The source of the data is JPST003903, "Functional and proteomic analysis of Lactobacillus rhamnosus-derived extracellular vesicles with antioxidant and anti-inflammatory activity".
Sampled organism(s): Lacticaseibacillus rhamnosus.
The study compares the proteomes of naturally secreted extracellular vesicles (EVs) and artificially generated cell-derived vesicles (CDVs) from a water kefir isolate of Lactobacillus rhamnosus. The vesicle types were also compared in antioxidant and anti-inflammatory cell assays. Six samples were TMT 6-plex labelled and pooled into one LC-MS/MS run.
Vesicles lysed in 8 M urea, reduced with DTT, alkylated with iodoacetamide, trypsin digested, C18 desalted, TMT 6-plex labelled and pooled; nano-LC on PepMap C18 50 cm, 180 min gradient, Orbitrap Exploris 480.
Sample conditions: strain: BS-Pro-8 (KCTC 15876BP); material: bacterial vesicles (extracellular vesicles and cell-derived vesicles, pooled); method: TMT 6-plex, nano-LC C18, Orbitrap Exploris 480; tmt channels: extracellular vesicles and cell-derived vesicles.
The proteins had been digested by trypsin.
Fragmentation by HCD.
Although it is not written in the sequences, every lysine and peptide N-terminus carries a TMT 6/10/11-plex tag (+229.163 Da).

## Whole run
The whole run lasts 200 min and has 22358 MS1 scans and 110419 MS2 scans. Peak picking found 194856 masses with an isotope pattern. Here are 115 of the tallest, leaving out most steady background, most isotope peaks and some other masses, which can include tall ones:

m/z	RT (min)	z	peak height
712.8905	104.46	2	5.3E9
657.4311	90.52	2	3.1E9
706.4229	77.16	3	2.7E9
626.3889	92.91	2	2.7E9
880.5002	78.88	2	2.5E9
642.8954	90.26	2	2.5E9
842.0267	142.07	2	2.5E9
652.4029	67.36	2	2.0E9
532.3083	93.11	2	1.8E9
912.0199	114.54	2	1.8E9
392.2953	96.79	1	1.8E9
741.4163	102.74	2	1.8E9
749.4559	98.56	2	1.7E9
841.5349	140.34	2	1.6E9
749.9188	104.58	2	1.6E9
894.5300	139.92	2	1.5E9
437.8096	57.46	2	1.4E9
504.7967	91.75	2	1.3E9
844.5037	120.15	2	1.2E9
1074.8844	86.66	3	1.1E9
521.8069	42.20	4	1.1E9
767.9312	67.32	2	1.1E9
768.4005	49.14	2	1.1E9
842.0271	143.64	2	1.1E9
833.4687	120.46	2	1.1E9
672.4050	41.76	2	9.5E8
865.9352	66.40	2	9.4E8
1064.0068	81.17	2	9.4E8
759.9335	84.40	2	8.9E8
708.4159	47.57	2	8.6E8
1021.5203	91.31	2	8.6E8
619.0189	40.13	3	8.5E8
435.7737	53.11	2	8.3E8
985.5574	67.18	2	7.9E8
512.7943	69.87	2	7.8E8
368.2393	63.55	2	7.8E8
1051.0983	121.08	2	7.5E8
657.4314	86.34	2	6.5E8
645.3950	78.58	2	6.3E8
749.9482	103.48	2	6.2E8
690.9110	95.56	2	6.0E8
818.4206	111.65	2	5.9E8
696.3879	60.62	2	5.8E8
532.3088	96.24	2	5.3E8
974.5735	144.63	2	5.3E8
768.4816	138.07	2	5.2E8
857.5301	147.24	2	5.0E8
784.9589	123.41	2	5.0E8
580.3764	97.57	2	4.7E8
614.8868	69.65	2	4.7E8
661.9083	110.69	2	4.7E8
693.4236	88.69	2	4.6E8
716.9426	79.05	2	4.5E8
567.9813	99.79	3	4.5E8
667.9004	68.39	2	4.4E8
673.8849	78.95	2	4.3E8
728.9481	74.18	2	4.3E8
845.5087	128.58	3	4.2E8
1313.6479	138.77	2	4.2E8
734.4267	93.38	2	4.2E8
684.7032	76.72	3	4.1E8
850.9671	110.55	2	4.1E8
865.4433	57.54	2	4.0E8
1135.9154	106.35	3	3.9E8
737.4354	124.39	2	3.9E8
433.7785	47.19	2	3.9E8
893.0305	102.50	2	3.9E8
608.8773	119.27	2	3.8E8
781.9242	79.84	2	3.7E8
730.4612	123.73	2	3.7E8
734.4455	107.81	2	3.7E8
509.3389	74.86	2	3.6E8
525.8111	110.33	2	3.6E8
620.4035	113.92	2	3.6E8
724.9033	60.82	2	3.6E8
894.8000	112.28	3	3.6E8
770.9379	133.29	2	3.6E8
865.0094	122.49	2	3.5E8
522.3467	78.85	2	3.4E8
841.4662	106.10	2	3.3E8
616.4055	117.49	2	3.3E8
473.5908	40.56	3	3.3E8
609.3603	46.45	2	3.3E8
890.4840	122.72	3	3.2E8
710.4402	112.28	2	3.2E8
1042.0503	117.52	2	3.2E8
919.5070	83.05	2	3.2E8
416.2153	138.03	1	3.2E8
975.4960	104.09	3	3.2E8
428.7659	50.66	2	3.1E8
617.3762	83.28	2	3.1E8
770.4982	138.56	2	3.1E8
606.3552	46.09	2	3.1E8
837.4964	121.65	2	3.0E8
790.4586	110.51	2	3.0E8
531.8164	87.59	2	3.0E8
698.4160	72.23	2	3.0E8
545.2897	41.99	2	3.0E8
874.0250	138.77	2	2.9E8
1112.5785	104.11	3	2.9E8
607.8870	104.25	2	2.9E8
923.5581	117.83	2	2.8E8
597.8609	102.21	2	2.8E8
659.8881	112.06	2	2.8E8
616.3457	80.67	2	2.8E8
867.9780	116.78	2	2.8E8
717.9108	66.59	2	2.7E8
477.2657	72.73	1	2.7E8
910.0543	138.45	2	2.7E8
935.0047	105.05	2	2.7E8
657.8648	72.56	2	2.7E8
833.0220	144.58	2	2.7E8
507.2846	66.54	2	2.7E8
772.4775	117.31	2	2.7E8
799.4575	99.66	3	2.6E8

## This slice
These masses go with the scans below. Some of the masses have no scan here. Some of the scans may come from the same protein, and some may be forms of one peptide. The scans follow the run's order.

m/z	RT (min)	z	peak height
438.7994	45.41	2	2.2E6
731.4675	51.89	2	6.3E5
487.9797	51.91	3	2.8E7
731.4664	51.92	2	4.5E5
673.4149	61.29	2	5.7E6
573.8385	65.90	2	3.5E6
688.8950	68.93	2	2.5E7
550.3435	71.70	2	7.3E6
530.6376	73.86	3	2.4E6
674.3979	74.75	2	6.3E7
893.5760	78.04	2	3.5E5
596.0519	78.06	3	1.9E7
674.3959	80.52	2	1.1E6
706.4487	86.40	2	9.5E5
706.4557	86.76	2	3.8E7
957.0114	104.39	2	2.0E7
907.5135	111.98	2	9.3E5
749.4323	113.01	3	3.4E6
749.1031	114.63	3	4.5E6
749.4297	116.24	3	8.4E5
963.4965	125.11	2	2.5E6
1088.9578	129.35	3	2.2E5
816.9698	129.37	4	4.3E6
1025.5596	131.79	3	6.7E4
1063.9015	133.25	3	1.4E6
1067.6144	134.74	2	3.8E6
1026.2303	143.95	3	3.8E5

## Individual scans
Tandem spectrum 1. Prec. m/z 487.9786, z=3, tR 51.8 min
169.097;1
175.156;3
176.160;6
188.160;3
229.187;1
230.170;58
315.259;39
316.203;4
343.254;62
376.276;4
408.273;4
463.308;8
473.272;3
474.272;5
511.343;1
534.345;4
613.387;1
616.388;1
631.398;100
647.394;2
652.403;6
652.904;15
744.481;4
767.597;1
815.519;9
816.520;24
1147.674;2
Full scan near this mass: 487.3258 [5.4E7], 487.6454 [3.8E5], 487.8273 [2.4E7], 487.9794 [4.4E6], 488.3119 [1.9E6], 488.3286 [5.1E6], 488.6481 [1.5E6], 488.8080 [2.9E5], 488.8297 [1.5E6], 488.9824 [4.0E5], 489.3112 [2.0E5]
Interpreted peaks:
376.276	y1
647.394	y4
343.254	b1
408.273	b3++
315.259	a1
230.170	cleaved tag
Possible sequences:
- LKDAAEK (95%)

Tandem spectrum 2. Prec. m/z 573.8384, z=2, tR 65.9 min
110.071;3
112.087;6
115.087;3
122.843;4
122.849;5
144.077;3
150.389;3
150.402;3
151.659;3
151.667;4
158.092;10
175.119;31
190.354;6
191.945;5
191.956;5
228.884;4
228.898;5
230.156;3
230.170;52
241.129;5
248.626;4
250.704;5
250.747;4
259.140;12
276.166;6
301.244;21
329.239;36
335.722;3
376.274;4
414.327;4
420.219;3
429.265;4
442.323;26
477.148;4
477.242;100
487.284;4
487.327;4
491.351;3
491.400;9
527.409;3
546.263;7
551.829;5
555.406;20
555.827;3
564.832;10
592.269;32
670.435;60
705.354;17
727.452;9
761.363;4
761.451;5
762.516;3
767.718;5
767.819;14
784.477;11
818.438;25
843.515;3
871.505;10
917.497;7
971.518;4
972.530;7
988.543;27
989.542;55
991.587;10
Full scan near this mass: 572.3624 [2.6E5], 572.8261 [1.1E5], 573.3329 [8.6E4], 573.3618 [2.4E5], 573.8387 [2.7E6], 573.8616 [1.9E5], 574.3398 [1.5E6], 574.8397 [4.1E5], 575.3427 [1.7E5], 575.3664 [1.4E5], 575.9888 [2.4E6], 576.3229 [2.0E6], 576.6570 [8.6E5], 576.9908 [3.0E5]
Interpreted peaks:
175.119	y1
276.166	y2
420.219	y4
477.242	y5
592.269	y6
705.354	y7
818.438	y8
329.239	b1
442.323	b2
555.406	b3
670.435	b4
727.452	b5
784.477	b6
871.505	b7
158.092	y1-NH3
259.140	y2-NH3
301.244	a1
414.327	a2
527.409	a3
843.515	a7
564.832	parent-H2O++
112.087	Imm-R-NH3
230.170	cleaved tag
Possible sequences:
- VILN[Deamidated]GGSTR (99%)

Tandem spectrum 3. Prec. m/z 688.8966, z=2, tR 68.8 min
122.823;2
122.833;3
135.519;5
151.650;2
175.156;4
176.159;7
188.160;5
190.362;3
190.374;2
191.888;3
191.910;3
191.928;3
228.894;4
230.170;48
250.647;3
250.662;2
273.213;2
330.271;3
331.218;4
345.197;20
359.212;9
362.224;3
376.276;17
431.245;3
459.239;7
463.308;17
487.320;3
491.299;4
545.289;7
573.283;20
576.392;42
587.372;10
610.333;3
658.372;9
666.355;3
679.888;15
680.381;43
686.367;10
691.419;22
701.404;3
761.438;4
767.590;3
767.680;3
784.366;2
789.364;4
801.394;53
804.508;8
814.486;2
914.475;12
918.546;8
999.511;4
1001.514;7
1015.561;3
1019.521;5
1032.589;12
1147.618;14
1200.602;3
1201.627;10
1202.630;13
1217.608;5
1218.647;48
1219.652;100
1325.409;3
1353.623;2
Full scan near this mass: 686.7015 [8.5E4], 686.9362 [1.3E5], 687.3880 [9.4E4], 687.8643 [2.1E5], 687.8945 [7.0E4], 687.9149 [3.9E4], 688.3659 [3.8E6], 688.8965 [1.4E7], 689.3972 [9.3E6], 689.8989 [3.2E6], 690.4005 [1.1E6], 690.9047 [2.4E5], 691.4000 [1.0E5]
Interpreted peaks:
376.276	y1
463.308	y2
576.392	y3
691.419	y4
804.508	y5
918.546	y6
1032.589	y7
345.197	b1
459.239	b2
573.283	b3
686.367	b4
801.394	b5
914.475	b6
1001.514	b7
1015.561	y7-NH3
784.366	b5-NH3
431.245	a2
545.289	a3
658.372	a4
679.888	parent-H2O++
680.381	parent-NH3++
230.170	cleaved tag
Possible sequences:
- DNNIDLSK (99%)

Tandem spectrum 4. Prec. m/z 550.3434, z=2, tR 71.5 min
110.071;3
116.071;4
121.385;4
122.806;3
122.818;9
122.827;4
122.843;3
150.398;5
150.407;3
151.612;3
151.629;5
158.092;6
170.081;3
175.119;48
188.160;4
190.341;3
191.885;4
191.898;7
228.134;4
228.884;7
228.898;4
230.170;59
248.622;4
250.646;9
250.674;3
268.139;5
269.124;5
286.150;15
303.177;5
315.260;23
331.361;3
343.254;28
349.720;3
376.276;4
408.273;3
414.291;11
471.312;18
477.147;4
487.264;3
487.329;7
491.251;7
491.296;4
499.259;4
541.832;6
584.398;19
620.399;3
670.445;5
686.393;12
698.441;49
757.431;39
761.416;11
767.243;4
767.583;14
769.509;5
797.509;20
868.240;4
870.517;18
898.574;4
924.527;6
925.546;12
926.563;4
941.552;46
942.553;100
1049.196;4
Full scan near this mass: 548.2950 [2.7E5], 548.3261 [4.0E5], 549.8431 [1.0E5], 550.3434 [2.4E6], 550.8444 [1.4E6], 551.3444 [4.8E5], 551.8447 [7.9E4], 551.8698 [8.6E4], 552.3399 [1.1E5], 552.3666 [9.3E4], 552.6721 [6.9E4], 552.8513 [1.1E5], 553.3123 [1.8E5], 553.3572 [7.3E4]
Interpreted peaks:
175.119	y1
303.177	y2
686.393	y6
757.431	y7
343.254	b1
414.291	b2
471.312	b3
584.398	b4
698.441	b5
797.509	b6
158.092	y1-NH3
286.150	y2-NH3
499.259	y4-NH3
315.260	a1
670.445	a5
769.509	a6
541.832	parent-NH3++
228.134	internal LN
230.170	cleaved tag
Possible sequences:
- IAGLNVQR (99%)

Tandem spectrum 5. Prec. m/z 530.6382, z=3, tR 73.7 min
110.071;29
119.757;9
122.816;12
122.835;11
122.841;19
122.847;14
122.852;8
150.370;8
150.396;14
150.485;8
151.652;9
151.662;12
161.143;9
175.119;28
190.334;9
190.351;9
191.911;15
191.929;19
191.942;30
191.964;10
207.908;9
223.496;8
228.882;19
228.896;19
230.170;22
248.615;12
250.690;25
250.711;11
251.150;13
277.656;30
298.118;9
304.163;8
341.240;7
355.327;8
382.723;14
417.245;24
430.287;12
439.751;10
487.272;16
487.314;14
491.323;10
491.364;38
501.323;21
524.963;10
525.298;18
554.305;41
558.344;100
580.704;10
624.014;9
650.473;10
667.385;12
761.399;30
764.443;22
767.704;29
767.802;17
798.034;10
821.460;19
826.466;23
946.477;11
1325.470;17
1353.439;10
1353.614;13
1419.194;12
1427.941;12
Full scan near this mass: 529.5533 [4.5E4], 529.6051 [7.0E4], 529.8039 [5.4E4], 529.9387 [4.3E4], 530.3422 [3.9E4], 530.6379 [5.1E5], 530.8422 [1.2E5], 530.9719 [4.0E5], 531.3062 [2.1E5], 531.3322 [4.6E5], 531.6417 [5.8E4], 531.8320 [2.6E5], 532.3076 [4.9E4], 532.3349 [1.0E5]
Interpreted peaks:
175.119	y1
304.163	y2
417.245	y3
554.305	y4
277.656	y4++
667.385	y5
764.443	y6
382.723	y6++
821.460	y7
430.287	b2
501.323	b3
558.344	b4
826.466	b7
524.963	parent-NH3+++
110.071	Imm-H
230.170	cleaved tag
525.298	parent-NH3+++ iso1
Possible sequences:
- ISAGPNGPLHLER (99%)

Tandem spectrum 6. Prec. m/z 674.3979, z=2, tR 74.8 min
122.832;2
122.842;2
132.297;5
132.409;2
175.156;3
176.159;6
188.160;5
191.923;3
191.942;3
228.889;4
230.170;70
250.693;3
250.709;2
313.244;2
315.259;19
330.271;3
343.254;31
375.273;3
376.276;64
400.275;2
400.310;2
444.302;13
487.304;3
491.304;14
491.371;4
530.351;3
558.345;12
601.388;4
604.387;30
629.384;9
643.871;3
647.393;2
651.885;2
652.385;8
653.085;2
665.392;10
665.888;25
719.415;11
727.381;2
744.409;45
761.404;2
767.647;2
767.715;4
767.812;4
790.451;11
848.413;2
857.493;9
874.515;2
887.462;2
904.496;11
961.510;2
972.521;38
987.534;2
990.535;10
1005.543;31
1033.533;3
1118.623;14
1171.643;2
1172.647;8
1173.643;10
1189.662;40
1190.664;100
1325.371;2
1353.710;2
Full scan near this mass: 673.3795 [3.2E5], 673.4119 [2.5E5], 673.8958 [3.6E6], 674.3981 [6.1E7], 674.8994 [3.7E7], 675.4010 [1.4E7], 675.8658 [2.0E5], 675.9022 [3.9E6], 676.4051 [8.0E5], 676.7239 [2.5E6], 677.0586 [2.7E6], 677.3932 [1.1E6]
Interpreted peaks:
376.276	y1
491.304	y2
604.387	y3
719.415	y4
790.451	y5
904.496	y6
1005.543	y7
343.254	b1
444.302	b2
558.345	b3
629.384	b4
744.409	b5
857.493	b6
972.521	b7
887.462	y6-NH3
987.534	y7-H2O
727.381	b5-NH3
315.259	a1
530.351	a3
601.388	a4
665.392	parent-H2O++
665.888	parent-NH3++
230.170	cleaved tag
Possible sequences:
- LTNADIDK (99%)

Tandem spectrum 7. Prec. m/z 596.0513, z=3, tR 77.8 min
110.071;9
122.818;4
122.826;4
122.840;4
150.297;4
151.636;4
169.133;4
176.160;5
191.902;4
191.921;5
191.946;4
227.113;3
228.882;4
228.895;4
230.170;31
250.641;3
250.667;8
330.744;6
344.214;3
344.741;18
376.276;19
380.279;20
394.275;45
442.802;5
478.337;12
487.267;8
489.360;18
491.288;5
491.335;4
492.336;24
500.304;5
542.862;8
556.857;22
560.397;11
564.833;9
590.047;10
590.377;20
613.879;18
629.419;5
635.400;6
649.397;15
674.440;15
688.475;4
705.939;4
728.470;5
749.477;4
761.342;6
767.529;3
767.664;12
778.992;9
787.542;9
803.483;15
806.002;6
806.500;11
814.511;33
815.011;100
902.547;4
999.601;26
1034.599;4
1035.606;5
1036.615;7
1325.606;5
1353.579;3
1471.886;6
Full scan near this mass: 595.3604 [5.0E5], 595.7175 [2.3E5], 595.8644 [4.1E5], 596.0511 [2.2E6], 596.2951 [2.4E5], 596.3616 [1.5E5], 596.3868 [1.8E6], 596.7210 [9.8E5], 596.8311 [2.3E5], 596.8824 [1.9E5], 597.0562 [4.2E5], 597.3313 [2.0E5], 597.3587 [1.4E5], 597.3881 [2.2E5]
Interpreted peaks:
376.276	y1
489.360	y2
560.397	y3
674.440	y4
803.483	y5
902.547	y6
999.601	y7
500.304	y7++
728.470	y9++
688.475	b2
344.741	b2++
787.542	b3
394.275	b3++
442.802	b4++
492.336	b5++
556.857	b6++
613.879	b7++
649.397	b8++
705.939	b9++
590.047	parent-H2O+++
590.377	parent-NH3+++
230.170	cleaved tag
Possible sequences:
- TKVPVENALK (99%)

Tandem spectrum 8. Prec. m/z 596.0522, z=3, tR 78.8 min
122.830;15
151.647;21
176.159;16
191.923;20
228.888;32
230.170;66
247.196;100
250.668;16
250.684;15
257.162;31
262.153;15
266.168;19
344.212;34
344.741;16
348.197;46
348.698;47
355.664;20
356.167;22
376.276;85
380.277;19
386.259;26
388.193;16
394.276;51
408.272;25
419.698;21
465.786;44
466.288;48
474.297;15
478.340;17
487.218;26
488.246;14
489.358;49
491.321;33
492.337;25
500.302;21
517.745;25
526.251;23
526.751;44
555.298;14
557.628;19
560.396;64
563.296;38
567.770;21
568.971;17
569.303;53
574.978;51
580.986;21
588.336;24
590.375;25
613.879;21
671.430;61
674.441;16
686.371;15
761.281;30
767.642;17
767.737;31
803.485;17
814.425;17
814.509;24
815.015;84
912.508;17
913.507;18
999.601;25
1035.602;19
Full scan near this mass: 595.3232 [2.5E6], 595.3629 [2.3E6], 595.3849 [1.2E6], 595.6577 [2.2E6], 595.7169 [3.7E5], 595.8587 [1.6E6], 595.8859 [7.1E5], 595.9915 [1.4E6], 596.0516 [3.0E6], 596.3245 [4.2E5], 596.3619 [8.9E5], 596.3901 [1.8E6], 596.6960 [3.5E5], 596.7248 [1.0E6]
Same precursor as scan 7. Shared peaks include scan 7's b7++, y1, y2, y3, y4, y5, y7 and y7++.
Interpreted peaks:
376.276	y1
489.358	y2
560.396	y3
674.441	y4
803.485	y5
999.601	y7
500.302	y7++
344.741	b2++
394.276	b3++
492.337	b5++
613.879	b7++
590.375	parent-NH3+++
230.170	cleaved tag
Possible sequences:
- TKVPVENALK (99%)

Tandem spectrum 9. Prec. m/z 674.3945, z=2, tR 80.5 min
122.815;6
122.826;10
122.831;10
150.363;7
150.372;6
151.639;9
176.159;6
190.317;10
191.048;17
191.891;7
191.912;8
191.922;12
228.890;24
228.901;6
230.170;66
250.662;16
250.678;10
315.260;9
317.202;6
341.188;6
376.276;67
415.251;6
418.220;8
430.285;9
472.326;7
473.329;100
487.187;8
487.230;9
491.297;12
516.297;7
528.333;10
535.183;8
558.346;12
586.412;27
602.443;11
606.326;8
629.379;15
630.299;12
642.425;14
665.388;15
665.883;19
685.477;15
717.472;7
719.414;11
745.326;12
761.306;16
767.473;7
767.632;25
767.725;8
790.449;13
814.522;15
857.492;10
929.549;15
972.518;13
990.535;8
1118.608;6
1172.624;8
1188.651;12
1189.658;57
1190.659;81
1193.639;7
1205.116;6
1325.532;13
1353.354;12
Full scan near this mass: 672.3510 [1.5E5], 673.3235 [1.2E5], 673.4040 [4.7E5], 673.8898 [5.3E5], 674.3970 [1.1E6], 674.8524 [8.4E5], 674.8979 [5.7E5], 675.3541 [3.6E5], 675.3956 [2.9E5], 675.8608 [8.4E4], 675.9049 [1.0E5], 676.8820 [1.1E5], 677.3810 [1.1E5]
Same precursor as scan 6, but 6 min later. The peaks in common include that scan's b3, b4, b6, b7, y1, y2, y4 and y5.
Interpreted peaks:
376.276	y1
491.297	y2
719.414	y4
790.449	y5
558.346	b3
629.379	b4
857.492	b6
972.518	b7
315.260	a1
665.388	parent-H2O++
665.883	parent-NH3++
230.170	cleaved tag
Possible sequences:
- LTNADIDK (85%)

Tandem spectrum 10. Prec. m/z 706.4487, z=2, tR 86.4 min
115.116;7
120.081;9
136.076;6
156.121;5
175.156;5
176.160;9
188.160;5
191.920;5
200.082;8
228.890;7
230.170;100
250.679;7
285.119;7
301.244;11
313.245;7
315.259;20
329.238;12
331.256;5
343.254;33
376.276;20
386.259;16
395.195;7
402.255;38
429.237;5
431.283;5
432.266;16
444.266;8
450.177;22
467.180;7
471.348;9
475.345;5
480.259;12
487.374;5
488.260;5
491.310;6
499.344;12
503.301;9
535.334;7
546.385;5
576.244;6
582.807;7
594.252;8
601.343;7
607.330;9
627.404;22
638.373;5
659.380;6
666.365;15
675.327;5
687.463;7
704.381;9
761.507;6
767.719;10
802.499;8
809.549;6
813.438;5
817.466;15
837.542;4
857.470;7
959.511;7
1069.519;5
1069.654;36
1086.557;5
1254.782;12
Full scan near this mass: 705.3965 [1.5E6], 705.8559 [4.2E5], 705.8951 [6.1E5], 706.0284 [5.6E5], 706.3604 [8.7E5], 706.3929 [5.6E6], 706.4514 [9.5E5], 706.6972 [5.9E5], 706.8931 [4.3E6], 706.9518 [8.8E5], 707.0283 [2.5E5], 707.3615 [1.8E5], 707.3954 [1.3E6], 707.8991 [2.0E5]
Interpreted peaks:
376.276	y1
475.345	y2
546.385	y3
802.499	y5
1069.654	y8
535.334	y8++
343.254	b1
315.259	a1
230.170	cleaved tag
Possible sequences:
- IPAVQQAVK (90%)

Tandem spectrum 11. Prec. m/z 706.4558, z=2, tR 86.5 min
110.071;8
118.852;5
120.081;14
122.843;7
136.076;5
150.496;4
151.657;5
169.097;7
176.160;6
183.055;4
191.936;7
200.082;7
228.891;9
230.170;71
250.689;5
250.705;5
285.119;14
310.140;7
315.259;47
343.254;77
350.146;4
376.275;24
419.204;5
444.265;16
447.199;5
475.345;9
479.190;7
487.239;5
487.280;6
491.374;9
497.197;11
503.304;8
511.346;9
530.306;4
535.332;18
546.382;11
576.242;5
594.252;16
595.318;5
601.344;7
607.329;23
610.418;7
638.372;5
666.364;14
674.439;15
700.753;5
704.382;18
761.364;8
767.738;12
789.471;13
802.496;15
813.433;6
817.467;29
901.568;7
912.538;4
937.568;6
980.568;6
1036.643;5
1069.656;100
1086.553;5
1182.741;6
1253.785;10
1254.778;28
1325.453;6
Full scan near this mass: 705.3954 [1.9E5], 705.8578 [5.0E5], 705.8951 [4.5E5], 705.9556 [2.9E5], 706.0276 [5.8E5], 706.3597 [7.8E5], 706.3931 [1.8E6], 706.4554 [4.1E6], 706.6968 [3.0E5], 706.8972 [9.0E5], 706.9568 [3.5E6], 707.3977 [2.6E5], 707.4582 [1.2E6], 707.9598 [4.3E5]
The same precursor as scan 10 and at about the same time. Shared peaks include scan 10's b1, y1, y2, y3, y5, y8 and y8++.
Interpreted peaks:
376.275	y1
475.345	y2
546.382	y3
674.439	y4
802.496	y5
901.568	y6
1069.656	y8
535.332	y8++
343.254	b1
511.346	b3
610.418	b4
937.568	b7
1036.643	b8
315.259	a1
169.097	internal PA
595.318	internal PAVQQA
230.170	cleaved tag
Possible sequences:
- IPAVQQAVK (99%)

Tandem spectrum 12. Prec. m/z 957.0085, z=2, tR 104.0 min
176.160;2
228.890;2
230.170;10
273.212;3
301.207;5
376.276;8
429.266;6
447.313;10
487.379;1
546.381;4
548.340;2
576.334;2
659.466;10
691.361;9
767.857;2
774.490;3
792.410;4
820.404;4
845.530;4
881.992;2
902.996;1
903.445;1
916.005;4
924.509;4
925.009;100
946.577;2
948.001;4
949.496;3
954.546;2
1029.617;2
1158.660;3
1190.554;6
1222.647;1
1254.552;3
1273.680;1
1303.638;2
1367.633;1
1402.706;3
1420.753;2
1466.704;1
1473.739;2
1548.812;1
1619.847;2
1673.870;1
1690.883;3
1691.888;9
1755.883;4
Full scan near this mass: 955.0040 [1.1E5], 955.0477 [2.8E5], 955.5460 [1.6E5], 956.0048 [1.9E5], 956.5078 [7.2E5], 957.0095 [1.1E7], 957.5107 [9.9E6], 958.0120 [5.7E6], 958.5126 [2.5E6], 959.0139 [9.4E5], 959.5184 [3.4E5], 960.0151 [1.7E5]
Interpreted peaks:
376.276	y1
447.313	y2
546.381	y3
659.466	y4
774.490	y5
845.530	y6
946.577	y7
1222.647	y9
301.207	b1
429.266	b2
576.334	b3
691.361	b4
820.404	b5
1254.552	b9
1367.633	b10
1466.704	b11
1029.617	y8-CH4SO
1158.660	y9-CH4SO
1273.680	y10-CH4SO
1420.753	y11-CH4SO
1548.812	y12-CH4SO
903.445	b6-CH4SO
1190.554	b9-CH4SO
1303.638	b10-CH4SO
1402.706	b11-CH4SO
1473.739	b12-CH4SO
273.212	a1
548.340	a3
792.410	a5
925.009	parent-CH4SO++
948.001	parent-H2O++
230.170	cleaved tag
Possible sequences:
- AQFDEM[Oxidation]TADLVAK (99%)

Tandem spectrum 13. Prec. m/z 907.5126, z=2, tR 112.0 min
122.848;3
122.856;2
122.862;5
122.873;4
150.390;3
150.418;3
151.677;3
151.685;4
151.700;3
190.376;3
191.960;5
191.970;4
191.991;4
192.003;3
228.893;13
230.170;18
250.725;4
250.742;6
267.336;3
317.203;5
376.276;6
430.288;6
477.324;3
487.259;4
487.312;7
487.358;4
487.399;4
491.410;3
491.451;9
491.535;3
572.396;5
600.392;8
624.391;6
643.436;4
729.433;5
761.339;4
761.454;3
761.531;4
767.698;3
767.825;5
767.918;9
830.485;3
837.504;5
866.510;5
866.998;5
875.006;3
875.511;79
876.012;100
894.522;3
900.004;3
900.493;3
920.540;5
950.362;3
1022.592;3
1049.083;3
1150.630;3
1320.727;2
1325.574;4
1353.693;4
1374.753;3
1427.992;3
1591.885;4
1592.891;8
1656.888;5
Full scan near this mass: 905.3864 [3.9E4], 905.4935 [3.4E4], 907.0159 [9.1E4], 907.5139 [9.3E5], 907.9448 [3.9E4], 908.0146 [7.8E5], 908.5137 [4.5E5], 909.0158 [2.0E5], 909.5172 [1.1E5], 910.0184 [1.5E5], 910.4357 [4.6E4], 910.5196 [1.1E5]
Interpreted peaks:
376.276	y1
477.324	y2
624.391	y3
837.504	y6
317.203	b1
430.288	b2
487.312	b3
600.392	b4
729.433	b5
830.485	b6
920.540	y7-CH4SO
1150.630	y9-CH4SO
1374.753	b12-CH4SO
572.396	a4
875.511	parent-CH4SO++
230.170	cleaved tag
876.012	parent-CH4SO++ iso1
Possible sequences:
- SLGIETM[Oxidation]GGVFTK (90%)

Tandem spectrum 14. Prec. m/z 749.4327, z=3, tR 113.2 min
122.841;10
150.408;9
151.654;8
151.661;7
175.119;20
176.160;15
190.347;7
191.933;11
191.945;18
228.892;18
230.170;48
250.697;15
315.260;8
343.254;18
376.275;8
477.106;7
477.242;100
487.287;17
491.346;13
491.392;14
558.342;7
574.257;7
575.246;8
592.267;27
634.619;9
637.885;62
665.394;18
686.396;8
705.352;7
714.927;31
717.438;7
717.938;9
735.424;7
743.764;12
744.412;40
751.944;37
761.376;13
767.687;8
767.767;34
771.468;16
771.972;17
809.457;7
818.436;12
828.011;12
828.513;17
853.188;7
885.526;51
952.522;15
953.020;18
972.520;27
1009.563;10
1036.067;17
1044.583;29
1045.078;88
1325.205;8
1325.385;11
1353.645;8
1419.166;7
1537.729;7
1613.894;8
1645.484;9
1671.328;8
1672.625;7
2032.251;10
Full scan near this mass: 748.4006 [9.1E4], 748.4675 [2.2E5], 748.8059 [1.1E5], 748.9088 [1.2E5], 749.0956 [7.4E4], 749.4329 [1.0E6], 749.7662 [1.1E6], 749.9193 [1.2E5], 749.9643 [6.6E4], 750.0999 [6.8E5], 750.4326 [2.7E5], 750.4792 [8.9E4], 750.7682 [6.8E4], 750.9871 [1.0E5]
Against scan 2, this peptide measures about 1099.61 Da heavier. The peaks in common include that scan's y1, y5, y6, y7 and y8.
Interpreted peaks:
175.119	y1
477.242	y5
592.267	y6
705.352	y7
818.436	y8
637.885	y10++
751.944	y12++
809.457	y13++
952.522	y16++
343.254	b1
558.342	b3
744.412	b5
972.520	b7
665.394	b8++
714.927	b9++
771.468	b10++
828.011	b11++
885.526	b12++
574.257	y6-H2O
575.246	y6-NH3
686.396	y11-H2O++
315.260	a1
230.170	cleaved tag
771.972	b10++ iso1
828.513	b11++ iso1
953.020	y16++ iso1
Possible sequences:
- LTNADIDKVILN[Deamidated]GGSTR (99%)

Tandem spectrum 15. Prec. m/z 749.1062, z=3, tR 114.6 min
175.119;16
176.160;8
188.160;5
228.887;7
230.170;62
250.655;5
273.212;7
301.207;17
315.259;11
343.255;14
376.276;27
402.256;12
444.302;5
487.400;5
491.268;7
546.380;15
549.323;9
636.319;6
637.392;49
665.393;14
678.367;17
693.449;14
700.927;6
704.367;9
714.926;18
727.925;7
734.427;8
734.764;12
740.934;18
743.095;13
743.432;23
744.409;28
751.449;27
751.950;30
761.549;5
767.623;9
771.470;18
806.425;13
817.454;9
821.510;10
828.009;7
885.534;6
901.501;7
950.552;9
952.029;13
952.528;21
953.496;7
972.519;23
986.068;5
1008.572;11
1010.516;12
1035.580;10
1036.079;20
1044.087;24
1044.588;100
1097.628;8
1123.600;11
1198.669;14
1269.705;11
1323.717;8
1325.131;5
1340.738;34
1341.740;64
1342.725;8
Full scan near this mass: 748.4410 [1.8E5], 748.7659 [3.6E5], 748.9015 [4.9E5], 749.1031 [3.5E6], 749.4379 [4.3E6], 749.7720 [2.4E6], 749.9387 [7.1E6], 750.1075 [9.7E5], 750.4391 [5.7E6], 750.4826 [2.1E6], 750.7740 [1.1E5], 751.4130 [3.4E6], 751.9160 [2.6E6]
Against scan 14, this peptide measures about 0.98 Da lighter. Shared peaks include scan 14's b1, b5, b7, b8++, b9++, b10++, b11++ and y1. Moved by the same mass, divided by the ion's charge: that scan's y7 to 704.367, y8 to 817.454, y10++ to 637.392, y12++ to 751.449, y16++ to 952.029.
Interpreted peaks:
175.119	y1
704.367	y7
817.454	y8
637.392	y10++
751.449	y12++
901.501	y15++
952.029	y16++
343.255	b1
444.302	b2
744.409	b5
972.519	b7
665.393	b8++
714.926	b9++
771.470	b10++
828.009	b11++
315.259	a1
743.095	parent-H2O+++
743.432	parent-NH3+++
230.170	cleaved tag
751.950	y12++ iso1
952.528	y16++ iso1
Possible sequences:
- LTNADIDKVILNGGSTR (99%)
Likely co-fragmented peptide: ATFEQFGIK, 2+, precursor 749.94. Ions: y1 376.276, b2 402.256, y3 546.380, b3 549.323, b4 678.367, y4 693.449, b5 806.425, y5 821.510, y6 950.552, b6 953.496, b7 1010.516, b8 1123.600, y8 1198.669

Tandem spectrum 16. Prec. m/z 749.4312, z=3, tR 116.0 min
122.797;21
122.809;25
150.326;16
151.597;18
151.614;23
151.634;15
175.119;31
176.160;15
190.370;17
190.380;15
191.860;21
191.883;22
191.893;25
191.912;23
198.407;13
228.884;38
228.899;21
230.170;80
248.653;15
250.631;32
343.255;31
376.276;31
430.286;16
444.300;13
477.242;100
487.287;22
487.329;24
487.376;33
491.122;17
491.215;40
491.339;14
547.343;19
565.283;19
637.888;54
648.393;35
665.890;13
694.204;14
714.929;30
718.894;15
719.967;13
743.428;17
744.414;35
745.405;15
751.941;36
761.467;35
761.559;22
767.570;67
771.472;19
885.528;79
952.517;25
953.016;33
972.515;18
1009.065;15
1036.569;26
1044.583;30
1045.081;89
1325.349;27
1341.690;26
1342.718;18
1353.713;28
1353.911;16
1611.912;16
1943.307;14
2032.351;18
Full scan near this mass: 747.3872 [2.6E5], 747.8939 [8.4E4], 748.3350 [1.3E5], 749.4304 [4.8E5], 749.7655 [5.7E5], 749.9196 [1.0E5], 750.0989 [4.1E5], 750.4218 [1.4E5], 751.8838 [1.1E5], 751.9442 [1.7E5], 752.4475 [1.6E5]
Same precursor as scan 14, but 3 min later. The peaks in common include scan 14's b9++, b10++, b12++, y1, y5, y10++, y12++ and y16++.
Interpreted peaks:
175.119	y1
477.242	y5
637.888	y10++
751.941	y12++
952.517	y16++
343.255	b1
444.300	b2
744.414	b5
972.515	b7
714.929	b9++
771.472	b10++
885.528	b12++
1036.569	b16++
743.428	parent-H2O+++
230.170	cleaved tag
953.016	y16++ iso1
Possible sequences:
- LTNADIDKVILN[Deamidated]GGSTR (99%)

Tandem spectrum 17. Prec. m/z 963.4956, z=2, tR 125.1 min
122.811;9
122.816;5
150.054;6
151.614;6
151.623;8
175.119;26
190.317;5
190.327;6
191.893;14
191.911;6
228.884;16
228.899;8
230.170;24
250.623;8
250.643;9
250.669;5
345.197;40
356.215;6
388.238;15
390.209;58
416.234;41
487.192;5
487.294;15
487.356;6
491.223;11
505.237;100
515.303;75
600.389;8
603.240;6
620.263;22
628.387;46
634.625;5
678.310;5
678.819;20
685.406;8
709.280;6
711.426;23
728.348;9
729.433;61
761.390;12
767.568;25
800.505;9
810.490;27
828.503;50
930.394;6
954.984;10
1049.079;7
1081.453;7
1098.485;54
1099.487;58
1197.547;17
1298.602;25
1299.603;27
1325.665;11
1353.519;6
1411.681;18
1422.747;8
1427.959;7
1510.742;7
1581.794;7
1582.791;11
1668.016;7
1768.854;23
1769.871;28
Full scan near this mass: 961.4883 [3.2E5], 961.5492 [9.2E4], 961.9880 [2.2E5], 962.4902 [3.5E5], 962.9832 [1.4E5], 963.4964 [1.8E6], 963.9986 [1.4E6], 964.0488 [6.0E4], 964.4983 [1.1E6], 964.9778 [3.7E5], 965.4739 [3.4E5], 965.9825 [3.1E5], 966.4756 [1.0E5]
Interpreted peaks:
175.119	y1
390.209	y3
505.237	y4
620.263	y5
930.394	y7
1098.485	y9
1197.547	y10
1298.602	y11
1411.681	y12
1510.742	y13
1581.794	y14
345.197	b1
416.234	b2
515.303	b3
628.387	b4
729.433	b5
828.503	b6
603.240	y5-NH3
1081.453	y9-NH3
711.426	b5-H2O
810.490	b6-H2O
388.238	a2
600.389	a4
800.505	a6
954.984	parent-NH3++
709.280	internal PAYFN[Deamidated]D
230.170	cleaved tag
1099.487	y9 iso1
1299.603	y11 iso1
1582.791	y14 iso1
Possible sequences:
- DAVITVPAYFN[Deamidated]DSQR (99%)

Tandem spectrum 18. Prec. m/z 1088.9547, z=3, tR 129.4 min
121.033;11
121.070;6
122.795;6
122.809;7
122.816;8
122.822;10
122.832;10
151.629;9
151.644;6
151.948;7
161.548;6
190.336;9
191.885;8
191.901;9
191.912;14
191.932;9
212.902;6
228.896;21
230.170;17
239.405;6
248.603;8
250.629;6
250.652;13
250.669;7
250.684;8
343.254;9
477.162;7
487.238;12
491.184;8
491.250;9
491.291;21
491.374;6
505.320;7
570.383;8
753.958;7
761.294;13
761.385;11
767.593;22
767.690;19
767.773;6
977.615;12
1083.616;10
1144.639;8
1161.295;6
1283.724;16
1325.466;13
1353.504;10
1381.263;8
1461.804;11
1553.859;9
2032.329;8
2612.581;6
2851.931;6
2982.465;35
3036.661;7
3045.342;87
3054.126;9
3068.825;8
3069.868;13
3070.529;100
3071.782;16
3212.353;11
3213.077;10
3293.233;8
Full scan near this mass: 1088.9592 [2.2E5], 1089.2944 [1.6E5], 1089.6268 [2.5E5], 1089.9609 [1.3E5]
Interpreted peaks:
505.320	y2
977.615	y4
753.958	y7++
1283.724	y18++
1461.804	y21++
343.254	b1
570.383	b3
1144.639	b18++
230.170	cleaved tag
Possible sequences:
- IINEPTASALAYGLDKGDKDEK (90%)

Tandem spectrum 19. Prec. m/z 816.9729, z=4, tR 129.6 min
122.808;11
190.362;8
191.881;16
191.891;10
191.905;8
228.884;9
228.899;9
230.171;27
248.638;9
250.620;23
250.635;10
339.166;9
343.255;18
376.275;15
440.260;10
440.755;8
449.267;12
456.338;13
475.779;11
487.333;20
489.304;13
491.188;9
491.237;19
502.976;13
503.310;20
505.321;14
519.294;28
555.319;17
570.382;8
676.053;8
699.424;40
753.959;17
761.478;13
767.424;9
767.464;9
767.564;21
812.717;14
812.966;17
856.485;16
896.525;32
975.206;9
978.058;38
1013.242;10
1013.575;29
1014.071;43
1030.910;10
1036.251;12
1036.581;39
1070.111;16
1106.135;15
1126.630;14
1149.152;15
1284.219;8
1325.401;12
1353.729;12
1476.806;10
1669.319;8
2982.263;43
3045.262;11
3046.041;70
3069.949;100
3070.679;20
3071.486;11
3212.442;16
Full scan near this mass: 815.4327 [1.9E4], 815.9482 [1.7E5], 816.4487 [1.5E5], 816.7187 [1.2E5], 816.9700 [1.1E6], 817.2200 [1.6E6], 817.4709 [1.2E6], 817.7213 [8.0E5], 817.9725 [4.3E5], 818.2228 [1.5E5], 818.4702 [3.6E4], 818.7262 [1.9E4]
The same neutral mass as scan 18, in a different charge state and at about the same time. Shared peaks include that scan's b1, b3, y2 and y7++.
Interpreted peaks:
376.275	y1
505.321	y2
489.304	y4++
753.959	y7++
502.976	y7+++
896.525	y10++
978.058	y11++
1013.575	y12++
676.053	y12+++
1070.111	y13++
1149.152	y15++
343.255	b1
456.338	b2
570.382	b3
699.424	b4
1126.630	b9
812.717	parent-NH3++++
230.171	cleaved tag
503.310	y7+++ iso1
812.966	parent-NH3++++ iso1
1014.071	y12++ iso1
Possible sequences:
- IINEPTASALAYGLDKGDKDEK (99%)

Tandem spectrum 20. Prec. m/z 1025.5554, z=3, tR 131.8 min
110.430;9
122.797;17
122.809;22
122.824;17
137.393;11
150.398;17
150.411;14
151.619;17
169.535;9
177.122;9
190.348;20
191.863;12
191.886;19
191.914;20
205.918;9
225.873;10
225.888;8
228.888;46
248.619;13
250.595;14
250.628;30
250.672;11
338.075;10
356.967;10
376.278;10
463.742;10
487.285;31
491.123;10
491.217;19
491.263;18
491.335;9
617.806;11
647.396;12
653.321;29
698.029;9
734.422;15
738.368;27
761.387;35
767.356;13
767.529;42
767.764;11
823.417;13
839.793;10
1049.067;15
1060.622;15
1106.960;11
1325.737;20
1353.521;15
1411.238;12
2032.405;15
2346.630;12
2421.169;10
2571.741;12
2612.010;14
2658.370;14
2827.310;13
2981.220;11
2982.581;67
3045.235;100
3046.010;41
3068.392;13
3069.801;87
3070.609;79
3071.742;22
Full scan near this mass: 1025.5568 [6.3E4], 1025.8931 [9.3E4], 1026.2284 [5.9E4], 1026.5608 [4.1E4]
Interpreted peaks:
376.278	y1
647.396	y4
734.422	y5
1060.622	y9
617.806	b9++
653.321	b10++
738.368	b12++
823.417	b14++
Possible sequences:
- PDHSINPDEAVALGAAVQGGVISGDVK (90%)

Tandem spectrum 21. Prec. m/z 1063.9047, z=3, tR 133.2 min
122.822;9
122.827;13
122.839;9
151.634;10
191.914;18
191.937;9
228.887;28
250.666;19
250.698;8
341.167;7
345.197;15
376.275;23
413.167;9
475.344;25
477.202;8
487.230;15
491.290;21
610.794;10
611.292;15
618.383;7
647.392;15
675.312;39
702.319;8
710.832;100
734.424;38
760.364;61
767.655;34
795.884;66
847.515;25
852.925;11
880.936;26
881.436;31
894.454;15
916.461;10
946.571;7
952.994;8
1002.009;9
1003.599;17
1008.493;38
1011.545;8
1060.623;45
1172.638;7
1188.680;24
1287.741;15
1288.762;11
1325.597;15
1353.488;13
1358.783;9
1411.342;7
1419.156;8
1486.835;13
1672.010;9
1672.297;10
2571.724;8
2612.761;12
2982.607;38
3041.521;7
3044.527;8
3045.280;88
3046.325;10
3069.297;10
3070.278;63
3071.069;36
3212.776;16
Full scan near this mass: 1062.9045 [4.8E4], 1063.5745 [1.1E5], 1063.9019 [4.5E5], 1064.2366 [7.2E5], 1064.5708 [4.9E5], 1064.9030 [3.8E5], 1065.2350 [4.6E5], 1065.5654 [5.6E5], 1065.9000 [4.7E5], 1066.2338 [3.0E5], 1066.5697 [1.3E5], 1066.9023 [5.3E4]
Against scan 20, this peptide measures about 115.05 Da heavier. Shared peaks include scan 20's y1, y4, y5 and y9. Moved by the same mass, divided by the ion's charge: that scan's b10++ to 710.832 (b11++ here), b12++ to 795.884 (b13++ here), b14++ to 880.936 (b15++ here).
Interpreted peaks:
376.275	y1
475.344	y2
647.392	y4
734.424	y5
847.515	y6
946.571	y7
1003.599	y8
1060.623	y9
1188.680	y10
1287.741	y11
1358.783	y12
1486.835	y14
345.197	b1
894.454	b6
1008.493	b7
610.794	b9++
675.312	b10++
710.832	b11++
760.364	b12++
795.884	b13++
880.936	b15++
916.461	b16++
702.319	b11-NH3++
413.167	internal PDEA
611.292	b9++ iso1
881.436	b15++ iso1
Possible sequences:
- DPDHSINPDEAVALGAAVQGGVISGDVK (99%)

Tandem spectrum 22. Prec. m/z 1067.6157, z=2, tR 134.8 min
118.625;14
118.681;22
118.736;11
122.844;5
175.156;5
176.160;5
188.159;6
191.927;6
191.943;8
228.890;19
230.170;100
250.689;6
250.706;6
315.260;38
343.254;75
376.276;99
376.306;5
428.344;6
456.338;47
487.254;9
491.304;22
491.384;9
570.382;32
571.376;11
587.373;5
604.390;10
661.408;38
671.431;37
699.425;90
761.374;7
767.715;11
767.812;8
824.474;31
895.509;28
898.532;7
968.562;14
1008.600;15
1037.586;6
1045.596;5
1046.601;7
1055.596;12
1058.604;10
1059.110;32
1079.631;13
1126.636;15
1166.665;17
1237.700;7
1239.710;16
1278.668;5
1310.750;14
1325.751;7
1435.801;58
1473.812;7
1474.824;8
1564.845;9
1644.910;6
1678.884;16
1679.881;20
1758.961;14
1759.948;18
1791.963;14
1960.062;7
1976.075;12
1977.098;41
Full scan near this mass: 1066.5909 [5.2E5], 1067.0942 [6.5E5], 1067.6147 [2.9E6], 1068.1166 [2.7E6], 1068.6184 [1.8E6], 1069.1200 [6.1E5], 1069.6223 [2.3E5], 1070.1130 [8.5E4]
Relative to scan 19, this peptide measures about 1130.65 Da lighter. Recurring here: scan 19's b1, b2, b3, b4, b9 and y1.
Interpreted peaks:
376.276	y1
491.304	y2
604.390	y3
661.408	y4
824.474	y5
895.509	y6
1008.600	y7
1079.631	y8
1166.665	y9
1237.700	y10
1435.801	y12
1564.845	y13
1678.884	y14
1791.963	y15
343.254	b1
456.338	b2
570.382	b3
699.425	b4
968.562	b7
1055.596	b8
1126.636	b9
1239.710	b10
1310.750	b11
1473.812	b12
1758.961	b15
1037.586	b8-H2O
315.260	a1
428.344	a2
671.431	a4
1058.604	parent-H2O++
230.170	cleaved tag
1474.824	b12 iso1
1679.881	y14 iso1
Possible sequences:
- IINEPTASALAYGLDK (99%)

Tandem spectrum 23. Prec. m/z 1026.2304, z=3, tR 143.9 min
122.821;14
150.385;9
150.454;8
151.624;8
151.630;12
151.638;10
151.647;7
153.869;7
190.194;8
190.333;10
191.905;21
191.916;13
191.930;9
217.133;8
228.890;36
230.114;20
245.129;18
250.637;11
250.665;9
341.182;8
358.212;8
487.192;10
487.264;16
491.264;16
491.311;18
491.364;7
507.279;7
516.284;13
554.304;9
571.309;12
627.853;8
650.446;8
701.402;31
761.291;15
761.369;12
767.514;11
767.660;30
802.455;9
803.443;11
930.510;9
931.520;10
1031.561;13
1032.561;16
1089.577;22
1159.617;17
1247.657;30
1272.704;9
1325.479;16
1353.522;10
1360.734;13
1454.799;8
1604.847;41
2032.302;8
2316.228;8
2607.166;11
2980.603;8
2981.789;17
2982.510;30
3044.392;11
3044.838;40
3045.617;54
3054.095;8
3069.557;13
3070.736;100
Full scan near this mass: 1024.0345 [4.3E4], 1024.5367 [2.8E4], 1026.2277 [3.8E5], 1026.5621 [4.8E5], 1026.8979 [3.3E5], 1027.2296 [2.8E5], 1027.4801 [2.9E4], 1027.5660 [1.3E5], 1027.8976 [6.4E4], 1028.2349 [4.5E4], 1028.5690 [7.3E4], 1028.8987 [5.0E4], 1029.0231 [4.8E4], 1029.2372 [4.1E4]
Interpreted peaks:
554.304	y4
1032.561	y9
1089.577	y10
1247.657	y12
1360.734	y13
1604.847	y15
701.402	b5
802.455	b6
930.510	b7
1031.561	b8
1159.617	b9
1272.704	b10
803.443	y7-H2O
1454.799	b12-H2O
358.212	internal LPF
516.284	internal PFISA
931.520	b7 iso1
Possible sequences:
- DLSGVTQTQISLPFISAGPNGPLHLER (90%)

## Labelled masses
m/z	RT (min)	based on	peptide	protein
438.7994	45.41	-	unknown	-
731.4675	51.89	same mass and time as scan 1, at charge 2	LKDAAEK	dnaK
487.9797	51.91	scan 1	LKDAAEK	dnaK
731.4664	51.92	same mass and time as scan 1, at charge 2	LKDAAEK	dnaK
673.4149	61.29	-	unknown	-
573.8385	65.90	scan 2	VILN[Deamidated]GGSTR	dnaK
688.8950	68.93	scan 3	DNNIDLSK	dnaK
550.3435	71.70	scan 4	IAGLNVQR	dnaK
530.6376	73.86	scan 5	ISAGPNGPLHLER	dnaK
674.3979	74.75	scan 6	LTNADIDK	dnaK
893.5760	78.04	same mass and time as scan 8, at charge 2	TKVPVENALK	dnaK
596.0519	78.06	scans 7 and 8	TKVPVENALK	dnaK
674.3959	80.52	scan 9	LTNADIDK	dnaK
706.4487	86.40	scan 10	IPAVQQAVK	dnaK
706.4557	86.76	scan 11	IPAVQQAVK	dnaK
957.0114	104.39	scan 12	AQFDEM[Oxidation]TADLVAK	dnaK
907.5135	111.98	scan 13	SLGIETM[Oxidation]GGVFTK	dnaK
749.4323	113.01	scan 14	LTNADIDKVILN[Deamidated]GGSTR	dnaK
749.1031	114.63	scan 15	LTNADIDKVILNGGSTR	dnaK
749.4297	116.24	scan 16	LTNADIDKVILN[Deamidated]GGSTR	dnaK
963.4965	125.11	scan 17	DAVITVPAYFN[Deamidated]DSQR	dnaK
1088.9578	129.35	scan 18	IINEPTASALAYGLDKGDKDEK	dnaK
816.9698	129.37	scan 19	IINEPTASALAYGLDKGDKDEK	dnaK
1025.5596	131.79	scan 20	PDHSINPDEAVALGAAVQGGVISGDVK	dnaK
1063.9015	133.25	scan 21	DPDHSINPDEAVALGAAVQGGVISGDVK	dnaK
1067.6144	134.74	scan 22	IINEPTASALAYGLDK	dnaK
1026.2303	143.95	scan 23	DLSGVTQTQISLPFISAGPNGPLHLER	dnaK

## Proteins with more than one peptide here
- Scans 1, 2, 3, 4, 5, 6, 7, 8, 9, 10, 11, 12, 13, 14, 15, 16, 17, 18, 19, 20, 21, 22 and 23: 17 peptides of Chaperone protein DnaK (dnaK, A0A171J8M4). These scans cover residues 112-126, 135-164, 218-225, 233-239, 243-269, 274-296, 300-325, 331-358 and 369-381 of its 619 residues.